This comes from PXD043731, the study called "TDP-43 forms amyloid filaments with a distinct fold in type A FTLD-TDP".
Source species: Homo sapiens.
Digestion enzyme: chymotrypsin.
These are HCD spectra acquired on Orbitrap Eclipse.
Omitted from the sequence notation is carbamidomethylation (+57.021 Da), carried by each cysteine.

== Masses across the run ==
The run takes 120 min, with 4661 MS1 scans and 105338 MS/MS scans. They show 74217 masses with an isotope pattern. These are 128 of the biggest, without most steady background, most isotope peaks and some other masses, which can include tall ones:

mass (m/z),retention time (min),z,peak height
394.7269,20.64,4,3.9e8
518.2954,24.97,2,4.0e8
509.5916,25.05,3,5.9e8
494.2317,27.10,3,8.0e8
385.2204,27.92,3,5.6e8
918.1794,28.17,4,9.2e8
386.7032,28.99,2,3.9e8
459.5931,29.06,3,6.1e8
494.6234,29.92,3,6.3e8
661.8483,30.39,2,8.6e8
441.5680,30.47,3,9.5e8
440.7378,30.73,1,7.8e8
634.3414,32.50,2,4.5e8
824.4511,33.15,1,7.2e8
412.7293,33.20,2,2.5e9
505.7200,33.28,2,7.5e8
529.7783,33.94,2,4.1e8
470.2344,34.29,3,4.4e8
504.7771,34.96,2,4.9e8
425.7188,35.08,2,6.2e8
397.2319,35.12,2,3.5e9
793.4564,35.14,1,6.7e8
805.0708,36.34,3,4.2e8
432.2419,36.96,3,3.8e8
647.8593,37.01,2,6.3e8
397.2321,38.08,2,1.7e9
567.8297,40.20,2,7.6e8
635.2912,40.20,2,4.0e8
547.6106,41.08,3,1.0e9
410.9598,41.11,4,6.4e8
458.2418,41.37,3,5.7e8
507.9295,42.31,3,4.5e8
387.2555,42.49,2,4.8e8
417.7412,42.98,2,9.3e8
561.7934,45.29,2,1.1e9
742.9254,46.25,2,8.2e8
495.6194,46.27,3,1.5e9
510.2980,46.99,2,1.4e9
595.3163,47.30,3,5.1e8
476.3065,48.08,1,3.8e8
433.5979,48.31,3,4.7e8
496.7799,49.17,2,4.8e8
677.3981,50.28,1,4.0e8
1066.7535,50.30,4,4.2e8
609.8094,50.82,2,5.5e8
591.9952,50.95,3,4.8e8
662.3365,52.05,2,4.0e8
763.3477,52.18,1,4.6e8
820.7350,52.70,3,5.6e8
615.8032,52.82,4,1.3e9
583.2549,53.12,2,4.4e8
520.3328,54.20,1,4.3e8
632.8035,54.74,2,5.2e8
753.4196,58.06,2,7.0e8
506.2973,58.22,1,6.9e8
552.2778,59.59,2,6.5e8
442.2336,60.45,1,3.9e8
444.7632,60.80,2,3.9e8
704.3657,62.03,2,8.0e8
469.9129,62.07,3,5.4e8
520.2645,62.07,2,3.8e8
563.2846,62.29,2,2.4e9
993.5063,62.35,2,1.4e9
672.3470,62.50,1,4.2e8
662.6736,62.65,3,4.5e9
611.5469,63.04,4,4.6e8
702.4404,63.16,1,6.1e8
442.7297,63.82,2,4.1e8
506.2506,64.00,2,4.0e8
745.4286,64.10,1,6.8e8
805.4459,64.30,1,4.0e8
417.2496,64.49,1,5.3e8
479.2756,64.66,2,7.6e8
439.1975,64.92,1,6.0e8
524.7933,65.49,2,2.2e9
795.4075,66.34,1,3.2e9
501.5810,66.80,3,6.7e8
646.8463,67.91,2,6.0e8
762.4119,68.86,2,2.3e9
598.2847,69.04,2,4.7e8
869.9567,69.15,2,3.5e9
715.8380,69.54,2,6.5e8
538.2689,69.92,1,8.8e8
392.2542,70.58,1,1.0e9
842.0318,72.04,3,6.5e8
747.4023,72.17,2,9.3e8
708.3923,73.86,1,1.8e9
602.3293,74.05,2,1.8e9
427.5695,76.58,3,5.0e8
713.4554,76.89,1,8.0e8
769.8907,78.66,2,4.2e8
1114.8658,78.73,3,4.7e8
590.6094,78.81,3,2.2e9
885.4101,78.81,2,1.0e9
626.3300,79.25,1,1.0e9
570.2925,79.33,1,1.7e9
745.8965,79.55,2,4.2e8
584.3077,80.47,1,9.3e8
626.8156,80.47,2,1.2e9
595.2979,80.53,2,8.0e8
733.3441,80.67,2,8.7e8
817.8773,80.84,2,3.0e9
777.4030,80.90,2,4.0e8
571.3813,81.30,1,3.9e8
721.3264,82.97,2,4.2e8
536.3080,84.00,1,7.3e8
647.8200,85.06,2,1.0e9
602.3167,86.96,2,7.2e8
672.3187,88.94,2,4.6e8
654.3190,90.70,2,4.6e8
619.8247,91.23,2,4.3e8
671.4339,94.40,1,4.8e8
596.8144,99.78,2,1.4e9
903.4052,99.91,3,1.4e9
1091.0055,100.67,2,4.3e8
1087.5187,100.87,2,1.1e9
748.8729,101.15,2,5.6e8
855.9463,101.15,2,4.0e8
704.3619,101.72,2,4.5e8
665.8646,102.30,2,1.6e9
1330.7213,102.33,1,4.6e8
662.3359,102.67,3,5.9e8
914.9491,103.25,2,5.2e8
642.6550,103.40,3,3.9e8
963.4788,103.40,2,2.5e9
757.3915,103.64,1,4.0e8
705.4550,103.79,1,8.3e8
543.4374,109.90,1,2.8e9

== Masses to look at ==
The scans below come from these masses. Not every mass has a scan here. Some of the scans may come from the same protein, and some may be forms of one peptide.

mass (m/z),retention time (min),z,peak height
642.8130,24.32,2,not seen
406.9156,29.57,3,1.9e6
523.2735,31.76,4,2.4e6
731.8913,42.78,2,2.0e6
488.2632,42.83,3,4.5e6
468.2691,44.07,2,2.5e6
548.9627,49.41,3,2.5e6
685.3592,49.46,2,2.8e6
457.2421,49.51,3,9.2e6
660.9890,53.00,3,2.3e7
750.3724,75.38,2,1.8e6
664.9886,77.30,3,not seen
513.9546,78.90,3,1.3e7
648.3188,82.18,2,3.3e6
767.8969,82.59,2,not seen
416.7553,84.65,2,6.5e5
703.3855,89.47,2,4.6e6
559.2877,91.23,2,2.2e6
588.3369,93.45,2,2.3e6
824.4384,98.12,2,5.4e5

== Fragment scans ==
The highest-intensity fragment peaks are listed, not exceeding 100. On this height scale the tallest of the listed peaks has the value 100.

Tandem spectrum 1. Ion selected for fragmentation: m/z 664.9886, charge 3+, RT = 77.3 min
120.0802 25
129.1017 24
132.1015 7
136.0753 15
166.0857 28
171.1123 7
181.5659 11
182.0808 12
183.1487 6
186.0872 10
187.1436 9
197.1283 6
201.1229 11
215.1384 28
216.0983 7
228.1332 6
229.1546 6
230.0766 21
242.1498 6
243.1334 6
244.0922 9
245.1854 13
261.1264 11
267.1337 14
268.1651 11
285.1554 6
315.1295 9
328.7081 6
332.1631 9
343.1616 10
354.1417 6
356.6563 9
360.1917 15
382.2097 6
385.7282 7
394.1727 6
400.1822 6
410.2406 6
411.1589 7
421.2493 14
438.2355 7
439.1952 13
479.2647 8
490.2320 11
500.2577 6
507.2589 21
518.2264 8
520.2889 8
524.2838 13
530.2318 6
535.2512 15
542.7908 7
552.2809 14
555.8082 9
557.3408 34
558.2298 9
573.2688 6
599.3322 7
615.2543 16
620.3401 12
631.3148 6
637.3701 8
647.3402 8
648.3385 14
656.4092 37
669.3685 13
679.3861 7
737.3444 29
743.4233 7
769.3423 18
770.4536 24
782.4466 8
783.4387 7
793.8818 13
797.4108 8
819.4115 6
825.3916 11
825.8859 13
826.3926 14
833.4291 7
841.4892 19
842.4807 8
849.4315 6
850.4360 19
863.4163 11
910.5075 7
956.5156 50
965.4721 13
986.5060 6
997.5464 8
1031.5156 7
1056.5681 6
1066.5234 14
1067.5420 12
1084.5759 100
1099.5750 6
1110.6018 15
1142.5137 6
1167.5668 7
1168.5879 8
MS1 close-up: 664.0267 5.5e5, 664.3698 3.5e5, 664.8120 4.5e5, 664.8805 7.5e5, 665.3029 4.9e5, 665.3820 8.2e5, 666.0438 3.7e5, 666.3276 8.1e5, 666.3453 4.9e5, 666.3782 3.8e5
Matches: {"SEHGFGPITTDIREGQTF at M+1": "confident"}
Source protein: Mitochondrial peptide methionine sulfoxide reductase (MSRA, Q9UJ68)
Peak annotations: 166.09 y1, 267.13 y2, 850.44 y7, 965.47 y8, 1066.52 y9, 1167.57 y10, 354.14 b3, 411.16 b4, 558.23 b5, 615.25 b6, 356.66 b7^2, 825.39 b8, 1142.51 b11, 863.42 b16^2, 120.08 imm(F), 826.39 b8 13C

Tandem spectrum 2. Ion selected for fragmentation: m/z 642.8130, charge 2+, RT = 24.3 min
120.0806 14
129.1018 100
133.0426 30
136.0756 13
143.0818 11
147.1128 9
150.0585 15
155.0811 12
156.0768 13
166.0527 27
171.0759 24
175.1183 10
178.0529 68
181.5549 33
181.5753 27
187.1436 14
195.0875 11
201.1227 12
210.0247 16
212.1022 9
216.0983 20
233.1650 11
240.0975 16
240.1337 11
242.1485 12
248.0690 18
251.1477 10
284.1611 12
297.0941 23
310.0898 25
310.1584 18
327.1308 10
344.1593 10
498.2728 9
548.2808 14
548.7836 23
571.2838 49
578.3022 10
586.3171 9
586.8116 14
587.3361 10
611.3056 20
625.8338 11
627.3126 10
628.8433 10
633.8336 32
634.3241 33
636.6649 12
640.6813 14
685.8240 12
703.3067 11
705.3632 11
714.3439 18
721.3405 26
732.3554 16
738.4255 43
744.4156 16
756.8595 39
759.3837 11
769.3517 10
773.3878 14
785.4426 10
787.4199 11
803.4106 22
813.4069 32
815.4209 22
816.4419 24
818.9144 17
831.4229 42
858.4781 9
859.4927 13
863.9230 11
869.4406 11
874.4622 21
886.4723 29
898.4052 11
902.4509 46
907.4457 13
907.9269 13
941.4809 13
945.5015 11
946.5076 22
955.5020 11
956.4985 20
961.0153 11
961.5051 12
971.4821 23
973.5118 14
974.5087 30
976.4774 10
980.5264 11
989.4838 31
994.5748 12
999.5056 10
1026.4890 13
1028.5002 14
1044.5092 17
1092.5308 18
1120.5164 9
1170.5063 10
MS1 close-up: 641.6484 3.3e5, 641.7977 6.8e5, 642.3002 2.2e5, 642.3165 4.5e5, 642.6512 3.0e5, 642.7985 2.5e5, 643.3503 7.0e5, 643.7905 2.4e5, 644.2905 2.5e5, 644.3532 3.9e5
Matches: {"QQSQVSEHTQL": "fairly confident"}
Source protein: Tryptophan--tRNA ligase, mitochondrial (WARS2, Q9UGM6)
Peak annotations: 498.27 y4, 627.31 y5, 714.34 y6, 813.41 y7, 941.48 y8, 1028.50 y9, 344.16 b3, 571.28 b5, 242.15 y2-18, 240.10 b2-17, 327.13 b3-17, 769.35 b7-18

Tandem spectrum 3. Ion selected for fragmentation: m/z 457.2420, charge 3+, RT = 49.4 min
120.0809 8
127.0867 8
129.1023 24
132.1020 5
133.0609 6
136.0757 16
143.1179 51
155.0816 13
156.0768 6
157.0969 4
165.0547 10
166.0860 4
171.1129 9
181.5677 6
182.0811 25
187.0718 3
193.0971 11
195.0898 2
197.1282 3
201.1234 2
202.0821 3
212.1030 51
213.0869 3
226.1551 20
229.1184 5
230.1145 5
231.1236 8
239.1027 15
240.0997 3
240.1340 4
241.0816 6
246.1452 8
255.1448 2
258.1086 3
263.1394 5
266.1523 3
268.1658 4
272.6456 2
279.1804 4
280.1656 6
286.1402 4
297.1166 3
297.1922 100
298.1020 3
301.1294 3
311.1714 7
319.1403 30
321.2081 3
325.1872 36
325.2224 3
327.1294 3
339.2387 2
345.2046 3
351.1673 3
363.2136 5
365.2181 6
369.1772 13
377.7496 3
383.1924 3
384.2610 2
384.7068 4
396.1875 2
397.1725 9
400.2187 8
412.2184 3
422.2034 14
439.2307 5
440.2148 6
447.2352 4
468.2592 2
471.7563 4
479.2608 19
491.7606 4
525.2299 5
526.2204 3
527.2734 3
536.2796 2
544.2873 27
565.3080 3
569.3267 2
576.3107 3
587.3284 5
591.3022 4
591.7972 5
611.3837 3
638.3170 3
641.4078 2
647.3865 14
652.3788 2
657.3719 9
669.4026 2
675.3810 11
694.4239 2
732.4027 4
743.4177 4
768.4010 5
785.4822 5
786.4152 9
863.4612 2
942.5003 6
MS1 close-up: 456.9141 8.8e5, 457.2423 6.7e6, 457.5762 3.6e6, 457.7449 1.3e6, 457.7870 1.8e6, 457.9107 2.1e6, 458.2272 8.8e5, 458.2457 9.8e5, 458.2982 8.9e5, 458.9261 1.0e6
Matches: {"GLQEGVELPKHY": "confident"}
Source protein: NF-kappa-B inhibitor-interacting Ras-like protein 1 (NKIRAS1, Q9NYS0)
Peak annotations: 182.08 y1, 319.14 y2, 447.24 y3, 544.29 y4, 272.65 y4^2, 657.37 y5, 786.42 y6, 942.50 y8, 471.76 y8^2, 536.28 y9^2, 171.11 b2, 301.13 y2-18, 768.40 y6-18, 384.71 y6-18^2, 527.27 y9-18^2, 591.30 y10-18^2, 591.80 y10-17^2, 143.12 a2, 286.14 internal EGV, 339.24 internal LPK, 363.21 internal PKH, 136.08 imm(Y)

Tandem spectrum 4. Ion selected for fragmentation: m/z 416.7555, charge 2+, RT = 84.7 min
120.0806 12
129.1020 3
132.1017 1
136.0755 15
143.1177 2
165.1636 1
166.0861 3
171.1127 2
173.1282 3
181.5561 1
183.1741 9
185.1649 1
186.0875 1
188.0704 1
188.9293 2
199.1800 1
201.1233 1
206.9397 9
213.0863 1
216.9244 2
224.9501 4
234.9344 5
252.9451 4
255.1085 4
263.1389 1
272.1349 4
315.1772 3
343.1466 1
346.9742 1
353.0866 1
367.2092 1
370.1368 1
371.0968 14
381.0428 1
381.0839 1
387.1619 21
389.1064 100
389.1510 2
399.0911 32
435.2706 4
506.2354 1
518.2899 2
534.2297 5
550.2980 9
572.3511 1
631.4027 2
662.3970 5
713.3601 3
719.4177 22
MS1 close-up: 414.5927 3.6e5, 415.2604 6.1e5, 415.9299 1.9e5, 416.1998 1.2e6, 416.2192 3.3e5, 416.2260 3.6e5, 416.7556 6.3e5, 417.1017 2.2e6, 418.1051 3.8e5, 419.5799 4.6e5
Matches: {"LGGLRIGF": "leaning"}
Source protein: Synaptotagmin-like protein 2 (SYTL2, Q9HCH5), if the peptide is right
Peak annotations: 166.09 y1, 662.40 y6, 719.42 y7, 171.11 b2, 143.12 a2, 120.08 imm(F)

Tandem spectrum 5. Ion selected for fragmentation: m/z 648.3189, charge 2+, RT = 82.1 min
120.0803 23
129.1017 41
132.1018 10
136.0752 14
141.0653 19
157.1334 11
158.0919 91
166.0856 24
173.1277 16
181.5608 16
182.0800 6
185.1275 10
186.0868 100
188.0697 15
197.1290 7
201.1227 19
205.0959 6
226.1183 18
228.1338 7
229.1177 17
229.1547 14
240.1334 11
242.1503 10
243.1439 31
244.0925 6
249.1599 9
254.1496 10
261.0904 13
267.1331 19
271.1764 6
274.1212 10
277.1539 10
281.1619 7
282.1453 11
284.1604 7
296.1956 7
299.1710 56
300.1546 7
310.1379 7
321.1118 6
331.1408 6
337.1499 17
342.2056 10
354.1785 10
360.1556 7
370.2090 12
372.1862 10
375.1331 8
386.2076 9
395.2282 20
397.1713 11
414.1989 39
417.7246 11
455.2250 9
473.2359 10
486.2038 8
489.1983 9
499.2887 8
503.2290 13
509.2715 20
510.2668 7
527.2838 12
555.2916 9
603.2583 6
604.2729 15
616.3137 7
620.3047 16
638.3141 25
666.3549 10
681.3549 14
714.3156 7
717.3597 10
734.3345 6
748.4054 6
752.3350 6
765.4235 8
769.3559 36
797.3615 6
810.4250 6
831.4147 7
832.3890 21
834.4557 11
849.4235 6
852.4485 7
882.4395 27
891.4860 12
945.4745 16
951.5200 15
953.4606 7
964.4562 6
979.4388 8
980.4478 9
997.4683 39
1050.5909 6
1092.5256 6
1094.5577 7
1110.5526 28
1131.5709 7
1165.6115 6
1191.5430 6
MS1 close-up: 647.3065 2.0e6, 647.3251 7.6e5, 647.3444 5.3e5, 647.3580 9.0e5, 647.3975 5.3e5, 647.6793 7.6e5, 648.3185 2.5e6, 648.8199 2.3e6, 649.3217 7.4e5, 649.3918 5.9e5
Matches: {"NALDLMENKTF": "confident"}
Source protein: Glycylpeptide N-tetradecanoyltransferase 1 (NMT1, P30419) (or a close relative)
Peak annotations: 166.09 y1, 267.13 y2, 395.23 y3, 509.27 y4, 638.31 y5, 769.36 y6, 882.44 y7, 997.47 y8, 1110.55 y9, 186.09 b2, 299.17 b3, 414.20 b4, 527.28 b5, 620.30 y5-18, 752.34 y6-17, 980.45 y8-17, 281.16 b3-18, 282.15 b3-17, 397.17 b4-17, 158.09 a2, 271.18 a3, 499.29 a5, 157.13 internal AL-28, 185.13 internal AL, 201.12 internal LD-28, 229.12 internal LD, 243.14 internal NK, 244.09 internal EN, 261.09 internal ME, 300.15 internal ALD, 354.18 internal ENK-18, 360.16 internal DLM, 372.19 internal ENK, 375.13 internal MEN, 473.24 internal ENKT, 489.20 internal DLME, 503.23 internal MENK, 120.08 imm(F)

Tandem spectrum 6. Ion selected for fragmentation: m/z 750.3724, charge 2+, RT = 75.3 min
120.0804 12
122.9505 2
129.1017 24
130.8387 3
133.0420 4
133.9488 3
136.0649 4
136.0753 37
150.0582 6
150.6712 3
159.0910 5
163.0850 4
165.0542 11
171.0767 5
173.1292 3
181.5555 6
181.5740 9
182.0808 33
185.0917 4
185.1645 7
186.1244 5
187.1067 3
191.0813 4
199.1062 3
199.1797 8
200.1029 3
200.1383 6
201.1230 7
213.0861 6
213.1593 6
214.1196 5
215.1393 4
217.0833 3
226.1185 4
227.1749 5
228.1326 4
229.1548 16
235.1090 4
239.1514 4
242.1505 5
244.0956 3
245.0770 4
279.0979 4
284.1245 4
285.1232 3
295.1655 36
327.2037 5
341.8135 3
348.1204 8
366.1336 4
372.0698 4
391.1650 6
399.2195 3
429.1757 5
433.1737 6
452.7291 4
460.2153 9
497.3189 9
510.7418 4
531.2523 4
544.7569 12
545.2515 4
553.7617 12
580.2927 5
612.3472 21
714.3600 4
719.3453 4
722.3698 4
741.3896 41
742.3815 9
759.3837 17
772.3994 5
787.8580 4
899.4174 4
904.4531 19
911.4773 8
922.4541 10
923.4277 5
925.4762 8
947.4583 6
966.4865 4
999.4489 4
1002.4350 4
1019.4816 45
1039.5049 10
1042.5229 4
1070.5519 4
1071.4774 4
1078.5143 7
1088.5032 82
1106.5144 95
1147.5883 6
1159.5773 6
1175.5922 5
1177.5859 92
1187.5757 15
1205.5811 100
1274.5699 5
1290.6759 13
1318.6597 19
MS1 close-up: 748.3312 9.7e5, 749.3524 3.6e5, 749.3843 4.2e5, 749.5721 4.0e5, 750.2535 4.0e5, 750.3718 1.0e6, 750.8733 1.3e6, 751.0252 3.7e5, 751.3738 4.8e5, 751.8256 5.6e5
Matches: {"VRLQDEYDSVLY": "confident"}
Source protein: Tryptophan--tRNA ligase, mitochondrial (WARS2, Q9UGM6)
Peak annotations: 182.08 y1, 295.17 y2, 497.32 b4, 612.35 b5, 741.39 b6, 904.45 b7, 452.73 b7^2, 1019.48 b8, 1106.51 b9, 553.76 b9^2, 1205.58 b10, 1318.66 b11, 239.15 b2-17, 1088.50 b9-18, 544.76 b9-18^2, 545.25 b9-17^2, 1187.58 b10-18, 1078.51 a9, 1177.59 a10, 1290.68 a11, 185.16 internal VL-28, 187.11 internal SV, 213.16 internal VL, 217.08 internal DE-28, 242.15 internal LQ, 245.08 internal DE, 279.10 internal YD, 136.08 imm(Y)

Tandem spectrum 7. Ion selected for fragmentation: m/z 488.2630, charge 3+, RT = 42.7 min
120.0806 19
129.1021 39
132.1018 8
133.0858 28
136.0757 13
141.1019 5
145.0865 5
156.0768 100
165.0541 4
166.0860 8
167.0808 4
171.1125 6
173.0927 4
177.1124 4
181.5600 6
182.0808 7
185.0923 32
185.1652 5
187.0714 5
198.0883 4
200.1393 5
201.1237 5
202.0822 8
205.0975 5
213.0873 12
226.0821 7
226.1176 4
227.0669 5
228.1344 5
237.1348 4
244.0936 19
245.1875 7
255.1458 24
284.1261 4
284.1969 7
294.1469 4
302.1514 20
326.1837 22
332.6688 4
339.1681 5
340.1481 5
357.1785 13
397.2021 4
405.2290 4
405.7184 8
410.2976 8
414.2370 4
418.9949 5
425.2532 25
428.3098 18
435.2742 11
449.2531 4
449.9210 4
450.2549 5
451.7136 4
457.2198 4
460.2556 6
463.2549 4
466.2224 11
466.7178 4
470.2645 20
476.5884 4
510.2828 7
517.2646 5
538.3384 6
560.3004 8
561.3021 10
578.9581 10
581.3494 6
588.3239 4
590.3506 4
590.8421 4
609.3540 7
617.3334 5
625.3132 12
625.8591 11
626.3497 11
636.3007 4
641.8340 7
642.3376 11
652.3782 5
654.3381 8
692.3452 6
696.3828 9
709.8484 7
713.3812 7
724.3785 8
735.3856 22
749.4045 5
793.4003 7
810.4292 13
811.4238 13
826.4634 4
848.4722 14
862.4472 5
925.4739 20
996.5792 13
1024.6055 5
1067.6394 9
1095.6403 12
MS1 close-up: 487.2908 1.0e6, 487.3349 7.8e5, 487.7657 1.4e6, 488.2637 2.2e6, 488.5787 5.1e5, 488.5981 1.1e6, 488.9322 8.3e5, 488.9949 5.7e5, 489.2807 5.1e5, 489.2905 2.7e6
Matches: {"DPAGRAGVSNIVAVH": "confident"}
Source protein: Tryptophan--tRNA ligase, mitochondrial (WARS2, Q9UGM6)
Peak annotations: 156.08 y1, 255.15 y2, 326.18 y3, 425.25 y4, 538.34 y5, 652.38 y6, 625.86 y13^2, 449.92 y14^3, 213.09 b2, 284.13 b3, 625.31 b7, 724.38 b8, 811.42 b9, 237.13 y2-18, 617.33 y13-17^2, 793.40 b9-18, 397.20 b9-18^2, 560.30 b12-18^2, 185.09 a2, 696.38 a8, 226.12 internal PAG, 228.13 internal AGV, 284.20 internal IVA, 414.24 internal VSNI, 510.28 internal PAGRAG, 450.25 y14^3 13C

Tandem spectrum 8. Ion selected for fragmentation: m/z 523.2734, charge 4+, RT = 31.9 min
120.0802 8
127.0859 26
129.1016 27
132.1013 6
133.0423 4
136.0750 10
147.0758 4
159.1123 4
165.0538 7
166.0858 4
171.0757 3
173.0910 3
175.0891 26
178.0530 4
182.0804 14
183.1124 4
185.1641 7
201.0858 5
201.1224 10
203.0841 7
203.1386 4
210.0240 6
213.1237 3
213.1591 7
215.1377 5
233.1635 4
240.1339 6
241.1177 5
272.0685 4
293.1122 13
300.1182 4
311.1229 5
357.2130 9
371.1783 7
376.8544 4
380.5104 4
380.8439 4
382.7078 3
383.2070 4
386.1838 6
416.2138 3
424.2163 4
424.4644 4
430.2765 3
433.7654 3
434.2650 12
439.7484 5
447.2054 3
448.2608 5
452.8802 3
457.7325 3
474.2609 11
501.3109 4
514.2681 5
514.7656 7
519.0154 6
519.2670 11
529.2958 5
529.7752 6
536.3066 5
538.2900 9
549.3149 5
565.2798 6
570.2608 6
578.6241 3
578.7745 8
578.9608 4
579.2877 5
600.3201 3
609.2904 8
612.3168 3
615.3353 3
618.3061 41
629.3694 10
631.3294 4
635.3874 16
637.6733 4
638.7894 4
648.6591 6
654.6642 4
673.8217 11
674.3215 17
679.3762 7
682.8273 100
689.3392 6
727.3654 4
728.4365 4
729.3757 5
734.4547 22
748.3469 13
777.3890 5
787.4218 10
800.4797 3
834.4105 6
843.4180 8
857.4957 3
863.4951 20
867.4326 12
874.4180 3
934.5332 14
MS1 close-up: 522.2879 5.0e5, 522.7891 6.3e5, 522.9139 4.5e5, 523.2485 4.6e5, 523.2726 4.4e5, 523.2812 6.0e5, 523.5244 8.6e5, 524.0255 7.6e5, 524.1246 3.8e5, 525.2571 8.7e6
Matches: {"KEVCSEKTGHAEVVRVVY": "confident"}
Source protein: Mitochondrial peptide methionine sulfoxide reductase (MSRA, Q9UJ68)
Peak annotations: 182.08 y1, 635.39 y5, 734.45 y6, 863.50 y7, 934.53 y8, 536.31 y9^2, 615.34 y11^2, 679.38 y12^2, 787.42 y14^2, 867.43 y15^2, 578.62 y15^3, 654.66 y17^3, 357.21 b3, 578.77 b10^2, 386.18 b10^3, 452.88 b12^3, 240.13 b2-18, 241.12 b2-17, 570.26 b10-17^2, 519.02 p-17^4, 416.21 internal EKTG, 133.04 imm(C(cam)), 136.08 imm(Y), 519.27 p-17^4 13C, 578.96 y15^3 13C

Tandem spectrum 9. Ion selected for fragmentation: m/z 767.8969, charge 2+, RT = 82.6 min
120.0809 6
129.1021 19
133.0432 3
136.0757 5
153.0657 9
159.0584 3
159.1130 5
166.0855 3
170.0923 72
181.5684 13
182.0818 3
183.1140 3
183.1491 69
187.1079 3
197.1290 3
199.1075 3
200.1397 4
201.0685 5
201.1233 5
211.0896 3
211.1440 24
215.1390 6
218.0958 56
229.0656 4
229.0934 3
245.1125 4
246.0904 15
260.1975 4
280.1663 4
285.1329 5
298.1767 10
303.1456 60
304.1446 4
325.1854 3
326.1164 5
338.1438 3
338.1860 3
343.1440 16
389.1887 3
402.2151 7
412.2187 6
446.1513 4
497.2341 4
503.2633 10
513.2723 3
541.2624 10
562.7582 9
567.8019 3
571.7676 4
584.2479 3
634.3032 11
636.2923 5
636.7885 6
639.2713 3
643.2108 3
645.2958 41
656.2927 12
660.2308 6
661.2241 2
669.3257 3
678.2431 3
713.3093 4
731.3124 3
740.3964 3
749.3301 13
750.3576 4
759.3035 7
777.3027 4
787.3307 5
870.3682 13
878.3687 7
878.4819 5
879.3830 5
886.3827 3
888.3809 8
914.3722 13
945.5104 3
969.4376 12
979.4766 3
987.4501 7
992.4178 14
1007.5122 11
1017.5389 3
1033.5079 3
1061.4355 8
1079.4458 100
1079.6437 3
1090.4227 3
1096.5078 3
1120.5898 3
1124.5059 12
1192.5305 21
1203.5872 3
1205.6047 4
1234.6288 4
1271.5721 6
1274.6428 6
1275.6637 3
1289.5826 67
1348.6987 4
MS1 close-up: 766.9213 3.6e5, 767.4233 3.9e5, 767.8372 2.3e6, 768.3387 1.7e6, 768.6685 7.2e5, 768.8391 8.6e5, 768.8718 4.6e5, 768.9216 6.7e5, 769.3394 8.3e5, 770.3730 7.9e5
Matches: {"SVNNLESFQRVEL": "tentative"}
Source protein: NF-kappa-B inhibitor-interacting Ras-like protein 1 (NKIRAS1, Q9NYS0), if the peptide is right
Peak annotations: 878.48 y7, 1007.51 y8, 1120.59 y9, 1234.63 y10, 1348.70 y11, 187.11 b2, 1274.64 b11, 159.11 a2, 120.08 imm(F)

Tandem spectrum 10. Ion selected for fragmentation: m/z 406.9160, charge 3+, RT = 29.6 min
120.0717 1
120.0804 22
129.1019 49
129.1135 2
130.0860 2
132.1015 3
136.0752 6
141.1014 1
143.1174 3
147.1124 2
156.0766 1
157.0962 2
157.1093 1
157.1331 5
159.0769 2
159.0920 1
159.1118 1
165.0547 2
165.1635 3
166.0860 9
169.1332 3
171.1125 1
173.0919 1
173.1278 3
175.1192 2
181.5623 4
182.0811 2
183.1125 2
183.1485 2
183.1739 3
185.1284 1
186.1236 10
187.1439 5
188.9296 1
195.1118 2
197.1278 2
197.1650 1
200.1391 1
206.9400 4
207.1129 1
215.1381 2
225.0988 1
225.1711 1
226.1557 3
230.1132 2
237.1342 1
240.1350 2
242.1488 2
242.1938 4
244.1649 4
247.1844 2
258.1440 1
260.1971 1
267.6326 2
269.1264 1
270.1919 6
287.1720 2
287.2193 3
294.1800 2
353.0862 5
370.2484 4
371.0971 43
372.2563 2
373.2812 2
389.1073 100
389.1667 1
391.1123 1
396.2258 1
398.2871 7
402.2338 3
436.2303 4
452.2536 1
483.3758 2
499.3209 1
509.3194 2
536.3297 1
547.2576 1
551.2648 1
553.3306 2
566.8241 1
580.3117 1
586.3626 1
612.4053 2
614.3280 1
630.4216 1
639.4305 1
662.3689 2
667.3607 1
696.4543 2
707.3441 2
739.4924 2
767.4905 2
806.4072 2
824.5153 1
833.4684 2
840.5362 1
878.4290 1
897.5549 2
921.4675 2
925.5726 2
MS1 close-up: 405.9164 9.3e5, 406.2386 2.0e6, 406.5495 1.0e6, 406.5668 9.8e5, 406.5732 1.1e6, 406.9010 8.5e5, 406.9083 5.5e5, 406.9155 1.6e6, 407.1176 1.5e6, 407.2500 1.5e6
Matches: {"RIKIQGATGKF": "fairly confident"}
Source protein: Ral GTPase-activating protein subunit beta (RALGAPB, Q86X10)
Peak annotations: 166.09 y1, 294.18 y2, 452.25 y4, 580.31 y6, 270.19 b2, 398.29 b3, 639.43 b5, 696.45 b6, 767.49 b7, 925.57 b9, 247.18 b4-18^2, 129.11 a1, 242.19 a2, 739.49 a7, 120.08 imm(F)

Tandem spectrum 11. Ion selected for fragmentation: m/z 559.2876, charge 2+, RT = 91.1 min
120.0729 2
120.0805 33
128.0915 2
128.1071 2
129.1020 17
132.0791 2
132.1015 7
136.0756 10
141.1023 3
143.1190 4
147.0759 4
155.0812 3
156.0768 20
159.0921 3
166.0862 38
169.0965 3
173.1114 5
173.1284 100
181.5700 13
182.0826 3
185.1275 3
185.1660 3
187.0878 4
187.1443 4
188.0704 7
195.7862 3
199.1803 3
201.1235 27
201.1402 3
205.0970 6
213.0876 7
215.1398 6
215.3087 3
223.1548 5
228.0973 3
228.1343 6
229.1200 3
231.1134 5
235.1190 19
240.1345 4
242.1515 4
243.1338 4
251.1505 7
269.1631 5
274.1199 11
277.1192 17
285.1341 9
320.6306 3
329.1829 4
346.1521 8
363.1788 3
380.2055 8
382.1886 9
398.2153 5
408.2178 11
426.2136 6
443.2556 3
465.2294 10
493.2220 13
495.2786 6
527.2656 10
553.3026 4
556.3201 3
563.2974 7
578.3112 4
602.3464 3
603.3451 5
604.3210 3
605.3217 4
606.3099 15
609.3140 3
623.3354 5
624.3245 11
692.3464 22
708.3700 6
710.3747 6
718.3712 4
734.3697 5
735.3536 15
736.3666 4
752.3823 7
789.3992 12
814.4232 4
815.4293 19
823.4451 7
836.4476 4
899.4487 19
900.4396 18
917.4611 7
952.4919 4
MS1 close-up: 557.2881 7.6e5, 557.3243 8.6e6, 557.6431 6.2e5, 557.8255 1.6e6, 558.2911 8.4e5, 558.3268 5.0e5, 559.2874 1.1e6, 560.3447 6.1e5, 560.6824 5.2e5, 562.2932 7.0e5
Matches: {"TVQPHFLEF": "confident"}
Source protein: Ral GTPase-activating protein subunit beta (RALGAPB, Q86X10)
Peak annotations: 166.09 y1, 408.22 y3, 692.35 y5, 789.40 y6, 917.46 y7, 201.12 b2, 329.18 b3, 563.30 b5, 710.37 b6, 823.45 b7, 952.49 b8, 277.12 y2-18, 899.45 y7-18, 900.44 y7-17, 173.13 a2, 215.14 internal LE-28, 228.13 internal VQ, 235.12 internal PH, 243.13 internal LE, 285.13 internal HF, 363.18 internal QPH, 382.19 internal PHF, 495.28 internal PHFL, 527.27 internal HFLE, 120.08 imm(F)

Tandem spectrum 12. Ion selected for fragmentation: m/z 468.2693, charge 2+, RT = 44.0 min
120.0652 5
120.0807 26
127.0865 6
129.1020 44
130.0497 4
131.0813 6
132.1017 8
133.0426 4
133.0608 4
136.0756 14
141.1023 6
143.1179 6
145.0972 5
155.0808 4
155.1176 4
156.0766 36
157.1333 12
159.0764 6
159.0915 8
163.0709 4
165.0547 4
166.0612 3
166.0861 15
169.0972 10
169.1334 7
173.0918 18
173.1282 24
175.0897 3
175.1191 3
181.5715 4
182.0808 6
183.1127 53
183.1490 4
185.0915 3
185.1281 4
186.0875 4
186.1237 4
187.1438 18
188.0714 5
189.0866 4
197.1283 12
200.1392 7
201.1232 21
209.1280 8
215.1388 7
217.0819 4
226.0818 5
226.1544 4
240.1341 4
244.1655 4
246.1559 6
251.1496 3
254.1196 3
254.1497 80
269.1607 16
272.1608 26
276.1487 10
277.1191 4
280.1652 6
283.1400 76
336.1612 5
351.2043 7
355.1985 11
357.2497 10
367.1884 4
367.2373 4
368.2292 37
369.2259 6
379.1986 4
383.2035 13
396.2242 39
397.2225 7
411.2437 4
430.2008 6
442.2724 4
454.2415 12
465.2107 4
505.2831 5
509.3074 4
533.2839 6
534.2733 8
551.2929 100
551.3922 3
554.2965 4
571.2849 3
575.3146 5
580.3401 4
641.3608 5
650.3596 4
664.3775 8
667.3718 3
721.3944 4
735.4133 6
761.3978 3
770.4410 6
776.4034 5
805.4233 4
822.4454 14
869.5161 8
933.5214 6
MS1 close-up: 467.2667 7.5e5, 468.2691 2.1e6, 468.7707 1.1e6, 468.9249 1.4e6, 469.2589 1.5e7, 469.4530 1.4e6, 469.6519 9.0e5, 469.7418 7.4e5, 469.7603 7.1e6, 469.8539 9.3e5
Matches: {"ISAIPANIH": "confident"}
Source protein: Glycylpeptide N-tetradecanoyltransferase 1 (NMT1, P30419)
Peak annotations: 156.08 y1, 269.16 y2, 383.20 y3, 454.24 y4, 551.29 y5, 276.15 y5^2, 664.38 y6, 735.41 y7, 822.45 y8, 201.12 b2, 272.16 b3, 667.37 b7, 251.15 y2-18, 805.42 y8-17, 183.11 b2-18, 254.15 b3-18, 367.24 b4-18, 173.13 a2, 244.17 a3, 131.08 internal SA-28, 141.10 internal PA-28, 157.13 internal AI-28, 159.08 internal SA, 169.10 internal PA, 185.13 internal AI, 186.09 internal AN, 283.14 internal PAN, 396.22 internal IPAN

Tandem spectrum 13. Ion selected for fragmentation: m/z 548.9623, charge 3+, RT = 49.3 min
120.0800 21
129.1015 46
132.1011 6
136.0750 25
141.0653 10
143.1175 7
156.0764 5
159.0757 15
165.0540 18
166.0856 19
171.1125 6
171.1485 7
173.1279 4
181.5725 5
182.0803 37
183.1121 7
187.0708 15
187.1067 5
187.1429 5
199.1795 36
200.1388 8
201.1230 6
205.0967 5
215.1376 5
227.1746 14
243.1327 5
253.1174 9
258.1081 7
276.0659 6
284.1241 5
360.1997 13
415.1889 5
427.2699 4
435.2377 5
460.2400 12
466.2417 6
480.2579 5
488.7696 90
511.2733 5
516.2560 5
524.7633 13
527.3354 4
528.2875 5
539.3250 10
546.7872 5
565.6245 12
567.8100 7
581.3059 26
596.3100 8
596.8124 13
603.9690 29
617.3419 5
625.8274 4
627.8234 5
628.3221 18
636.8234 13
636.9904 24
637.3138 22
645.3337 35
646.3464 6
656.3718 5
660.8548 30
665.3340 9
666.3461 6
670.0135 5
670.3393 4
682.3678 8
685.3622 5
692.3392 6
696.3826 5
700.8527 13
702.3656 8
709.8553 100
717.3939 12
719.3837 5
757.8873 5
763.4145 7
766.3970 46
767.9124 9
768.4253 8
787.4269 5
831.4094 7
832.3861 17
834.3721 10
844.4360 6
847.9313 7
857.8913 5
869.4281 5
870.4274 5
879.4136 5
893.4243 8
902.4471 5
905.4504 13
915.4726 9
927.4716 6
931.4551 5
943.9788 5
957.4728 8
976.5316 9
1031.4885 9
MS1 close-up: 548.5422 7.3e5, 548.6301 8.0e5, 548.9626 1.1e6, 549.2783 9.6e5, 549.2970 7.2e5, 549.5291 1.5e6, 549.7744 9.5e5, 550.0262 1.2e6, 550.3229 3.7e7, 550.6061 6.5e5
Matches: {"LLEQIEAEPRRQY": "confident"}
Source protein: Cullin-associated NEDD8-dissociated protein 2 (CAND2, O75155)
Peak annotations: 182.08 y1, 466.24 y3, 360.20 y5^2, 460.24 y7^2, 524.76 y8^2, 581.31 y9^2, 645.33 y10^2, 709.86 y11^2, 766.40 y12^2, 227.17 b2, 702.37 y5-17, 831.41 y6-17, 902.45 y7-17, 1031.49 y8-17, 516.26 y8-17^2, 636.82 y10-17^2, 700.85 y11-18^2, 757.89 y12-17^2, 199.18 a2, 136.08 imm(Y)

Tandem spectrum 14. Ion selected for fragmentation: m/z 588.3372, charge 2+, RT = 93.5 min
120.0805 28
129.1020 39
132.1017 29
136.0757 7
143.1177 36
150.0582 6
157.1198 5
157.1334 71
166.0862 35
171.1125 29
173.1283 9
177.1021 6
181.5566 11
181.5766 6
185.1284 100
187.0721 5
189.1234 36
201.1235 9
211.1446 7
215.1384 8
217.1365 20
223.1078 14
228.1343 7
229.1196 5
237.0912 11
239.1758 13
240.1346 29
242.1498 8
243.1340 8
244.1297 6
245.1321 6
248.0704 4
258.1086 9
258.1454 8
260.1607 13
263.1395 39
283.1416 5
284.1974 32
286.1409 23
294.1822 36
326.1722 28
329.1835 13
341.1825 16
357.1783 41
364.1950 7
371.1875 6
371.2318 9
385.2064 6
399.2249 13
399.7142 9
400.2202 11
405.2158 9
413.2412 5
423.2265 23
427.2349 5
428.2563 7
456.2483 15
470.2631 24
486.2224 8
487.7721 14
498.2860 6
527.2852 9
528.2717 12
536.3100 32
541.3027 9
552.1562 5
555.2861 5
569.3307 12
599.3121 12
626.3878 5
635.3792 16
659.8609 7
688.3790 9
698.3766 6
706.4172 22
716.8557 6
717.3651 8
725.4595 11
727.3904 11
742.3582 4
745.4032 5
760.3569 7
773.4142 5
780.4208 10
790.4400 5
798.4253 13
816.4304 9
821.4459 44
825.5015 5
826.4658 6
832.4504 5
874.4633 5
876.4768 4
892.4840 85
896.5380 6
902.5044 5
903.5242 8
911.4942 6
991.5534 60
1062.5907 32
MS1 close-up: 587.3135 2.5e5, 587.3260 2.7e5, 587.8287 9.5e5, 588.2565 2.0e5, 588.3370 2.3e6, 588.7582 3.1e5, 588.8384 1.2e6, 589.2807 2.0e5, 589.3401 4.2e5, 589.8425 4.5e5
Matches: {"LAVADAVIEKF": "confident"}
Source protein: Tryptophan--tRNA ligase, mitochondrial (WARS2, Q9UGM6)
Peak annotations: 166.09 y1, 294.18 y2, 423.23 y3, 536.31 y4, 635.38 y5, 706.42 y6, 821.45 y7, 892.48 y8, 991.55 y9, 1062.59 y10, 185.13 b2, 284.20 b3, 470.26 b5, 541.30 b6, 405.22 y3-18, 874.46 y8-18, 487.77 y9-17^2, 157.13 a2, 143.12 internal AV-28, 171.11 internal AV, 187.07 internal AD, 215.14 internal IE-28, 240.13 internal EK-18, 242.15 internal AVA, 243.13 internal IE, 258.11 internal ADA, 258.15 internal EK, 286.14 internal VAD, 357.18 internal AVAD, 371.23 internal IEK, 399.22 internal DAVI, 413.24 internal AVIE, 120.08 imm(F)

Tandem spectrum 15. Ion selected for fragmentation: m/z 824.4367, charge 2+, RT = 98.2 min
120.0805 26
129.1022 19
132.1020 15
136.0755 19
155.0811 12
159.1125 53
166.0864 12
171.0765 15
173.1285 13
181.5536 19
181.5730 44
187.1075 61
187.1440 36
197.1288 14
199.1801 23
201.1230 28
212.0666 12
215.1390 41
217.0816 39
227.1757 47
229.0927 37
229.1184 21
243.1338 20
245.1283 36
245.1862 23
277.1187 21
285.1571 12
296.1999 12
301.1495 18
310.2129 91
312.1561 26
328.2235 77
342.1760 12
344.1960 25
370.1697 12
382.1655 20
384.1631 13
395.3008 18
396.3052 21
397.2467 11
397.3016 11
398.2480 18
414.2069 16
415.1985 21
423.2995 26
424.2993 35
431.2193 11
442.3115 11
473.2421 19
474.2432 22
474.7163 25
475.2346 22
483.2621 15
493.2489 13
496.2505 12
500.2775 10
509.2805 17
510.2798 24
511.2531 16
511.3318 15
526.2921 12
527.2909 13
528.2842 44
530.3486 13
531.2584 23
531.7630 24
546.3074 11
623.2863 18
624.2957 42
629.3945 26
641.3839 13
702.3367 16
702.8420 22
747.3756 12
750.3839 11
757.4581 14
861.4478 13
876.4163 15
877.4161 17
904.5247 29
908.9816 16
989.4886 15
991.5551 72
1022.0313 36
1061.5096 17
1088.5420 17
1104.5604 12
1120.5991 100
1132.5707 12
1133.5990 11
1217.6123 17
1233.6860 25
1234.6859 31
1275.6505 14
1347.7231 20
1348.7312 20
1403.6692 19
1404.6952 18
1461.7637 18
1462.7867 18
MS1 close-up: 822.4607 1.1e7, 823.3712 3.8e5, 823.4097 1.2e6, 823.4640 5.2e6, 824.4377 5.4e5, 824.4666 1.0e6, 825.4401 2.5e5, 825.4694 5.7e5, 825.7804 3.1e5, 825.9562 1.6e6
Matches: {"SVNNLESFQRVELL": "confident"}
Source protein: NF-kappa-B inhibitor-interacting Ras-like protein 1 (NKIRAS1, Q9NYS0)
Peak annotations: 132.10 y1, 245.19 y2, 629.39 y5, 757.46 y6, 904.52 y7, 991.56 y8, 1120.60 y9, 1233.69 y10, 1347.72 y11, 1461.76 y12, 187.11 b2, 301.15 b3, 415.20 b4, 528.28 b5, 1403.67 b12, 702.34 b12^2, 227.18 y2-18, 511.25 b5-17, 750.38 b13-17^2, 159.11 a2, 342.18 internal NNL, 120.08 imm(F), 702.84 b12^2 13C, 1234.69 y10 13C, 1348.73 y11 13C

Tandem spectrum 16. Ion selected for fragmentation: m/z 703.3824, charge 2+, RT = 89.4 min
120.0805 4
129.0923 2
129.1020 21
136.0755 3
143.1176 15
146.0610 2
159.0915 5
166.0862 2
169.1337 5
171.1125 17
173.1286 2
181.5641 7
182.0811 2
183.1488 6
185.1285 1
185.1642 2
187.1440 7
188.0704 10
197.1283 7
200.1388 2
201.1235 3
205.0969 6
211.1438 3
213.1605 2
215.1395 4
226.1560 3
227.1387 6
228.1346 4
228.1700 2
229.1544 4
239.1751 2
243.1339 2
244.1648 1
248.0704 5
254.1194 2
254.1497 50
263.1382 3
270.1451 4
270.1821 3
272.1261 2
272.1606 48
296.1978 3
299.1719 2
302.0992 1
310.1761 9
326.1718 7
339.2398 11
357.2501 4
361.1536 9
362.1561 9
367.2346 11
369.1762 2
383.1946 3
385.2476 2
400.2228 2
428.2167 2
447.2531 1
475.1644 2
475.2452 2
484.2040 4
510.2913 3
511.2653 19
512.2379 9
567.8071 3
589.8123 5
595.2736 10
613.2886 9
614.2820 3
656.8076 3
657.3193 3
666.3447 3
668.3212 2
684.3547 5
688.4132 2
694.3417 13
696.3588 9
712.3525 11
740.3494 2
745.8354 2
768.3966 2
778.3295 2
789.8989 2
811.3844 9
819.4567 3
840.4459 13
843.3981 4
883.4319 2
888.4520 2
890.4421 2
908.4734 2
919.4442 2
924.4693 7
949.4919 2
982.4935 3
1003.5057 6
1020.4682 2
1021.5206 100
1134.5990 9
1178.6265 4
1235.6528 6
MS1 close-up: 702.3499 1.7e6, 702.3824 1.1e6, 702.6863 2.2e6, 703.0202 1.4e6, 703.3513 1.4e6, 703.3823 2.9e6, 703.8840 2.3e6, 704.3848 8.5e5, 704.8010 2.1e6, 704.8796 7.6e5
Matches: {"GLTLPLDGETVKY": "confident"}
Source protein: Ral GTPase-activating protein subunit beta (RALGAPB, Q86X10)
Peak annotations: 182.08 y1, 310.18 y2, 510.29 y4, 696.36 y6, 811.38 y7, 924.47 y8, 1021.52 y9, 511.27 y9^2, 1134.60 y10, 567.81 y10^2, 1235.65 y11, 171.11 b2, 272.16 b3, 385.25 b4, 1003.51 y9-18, 254.15 b3-18, 367.23 b4-18, 143.12 a2, 244.16 a3, 357.25 a4, 173.13 internal TV-28, 183.15 internal LP-28, 187.14 internal LT-28, 197.13 internal LT-18, 201.12 internal TV, 211.14 internal LP, 215.14 internal LT, 228.17 internal VK, 302.10 internal DGE, 326.17 internal PLD, 383.19 internal PLDG, 512.24 internal PLDGE, 136.08 imm(Y)

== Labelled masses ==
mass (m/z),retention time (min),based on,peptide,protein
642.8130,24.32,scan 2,QQSQVSEHTQL,WARS2
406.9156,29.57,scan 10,RIKIQGATGKF,RALGAPB
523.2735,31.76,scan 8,KEVCSEKTGHAEVVRVVY,MSRA
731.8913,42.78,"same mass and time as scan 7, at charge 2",DPAGRAGVSNIVAVH,WARS2
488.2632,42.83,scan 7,DPAGRAGVSNIVAVH,WARS2
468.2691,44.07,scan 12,ISAIPANIH,NMT1
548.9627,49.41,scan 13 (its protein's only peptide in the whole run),LLEQIEAEPRRQY,CAND2 (rests on one peptide)
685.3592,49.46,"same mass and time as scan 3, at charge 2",GLQEGVELPKHY,NKIRAS1
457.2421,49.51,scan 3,GLQEGVELPKHY,NKIRAS1
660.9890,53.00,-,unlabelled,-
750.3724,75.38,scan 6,VRLQDEYDSVLY,WARS2
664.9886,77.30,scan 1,SEHGFGPITTDIREGQTF at M+1,MSRA
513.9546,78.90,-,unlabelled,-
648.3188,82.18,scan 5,NALDLMENKTF,NMT1 (or a close relative)
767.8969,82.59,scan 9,SVNNLESFQRVEL (uncertain),"NKIRAS1, if the peptide is right"
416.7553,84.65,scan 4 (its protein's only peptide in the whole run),LGGLRIGF (uncertain),"SYTL2, if the peptide is right (rests on one peptide)"
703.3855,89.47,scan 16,GLTLPLDGETVKY,RALGAPB
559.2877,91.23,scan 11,TVQPHFLEF,RALGAPB
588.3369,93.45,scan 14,LAVADAVIEKF,WARS2
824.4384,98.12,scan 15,SVNNLESFQRVELL,NKIRAS1

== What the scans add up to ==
- Scans 1 and 8: 2 peptides of Mitochondrial peptide methionine sulfoxide reductase (MSRA, Q9UJ68). These scans cover residues 106-123 and 184-201 of its 235 residues.
- Scans 2, 6, 7 and 14: 4 peptides of Tryptophan--tRNA ligase, mitochondrial (WARS2, Q9UGM6). These scans cover residues 60-71, 113-123, 265-279 and 304-314 of its 360 residues.
- Scans 3 and 15: 2 peptides of NF-kappa-B inhibitor-interacting Ras-like protein 1 (NKIRAS1, Q9NYS0). These scans cover residues 64-75 and 87-100 of its 192 residues. Scan 9 may belong here too.
- Scans 5 and 12: 2 peptides of Glycylpeptide N-tetradecanoyltransferase 1 (NMT1, P30419). These scans cover residues 226-234 and 451-461 of its 496 residues. 1 of the peptides could also come from a close relative.
- Scans 10, 11 and 16: 3 peptides of Ral GTPase-activating protein subunit beta (RALGAPB, Q86X10). These scans cover residues 73-85, 1187-1195 and 1403-1413 of its 1494 residues.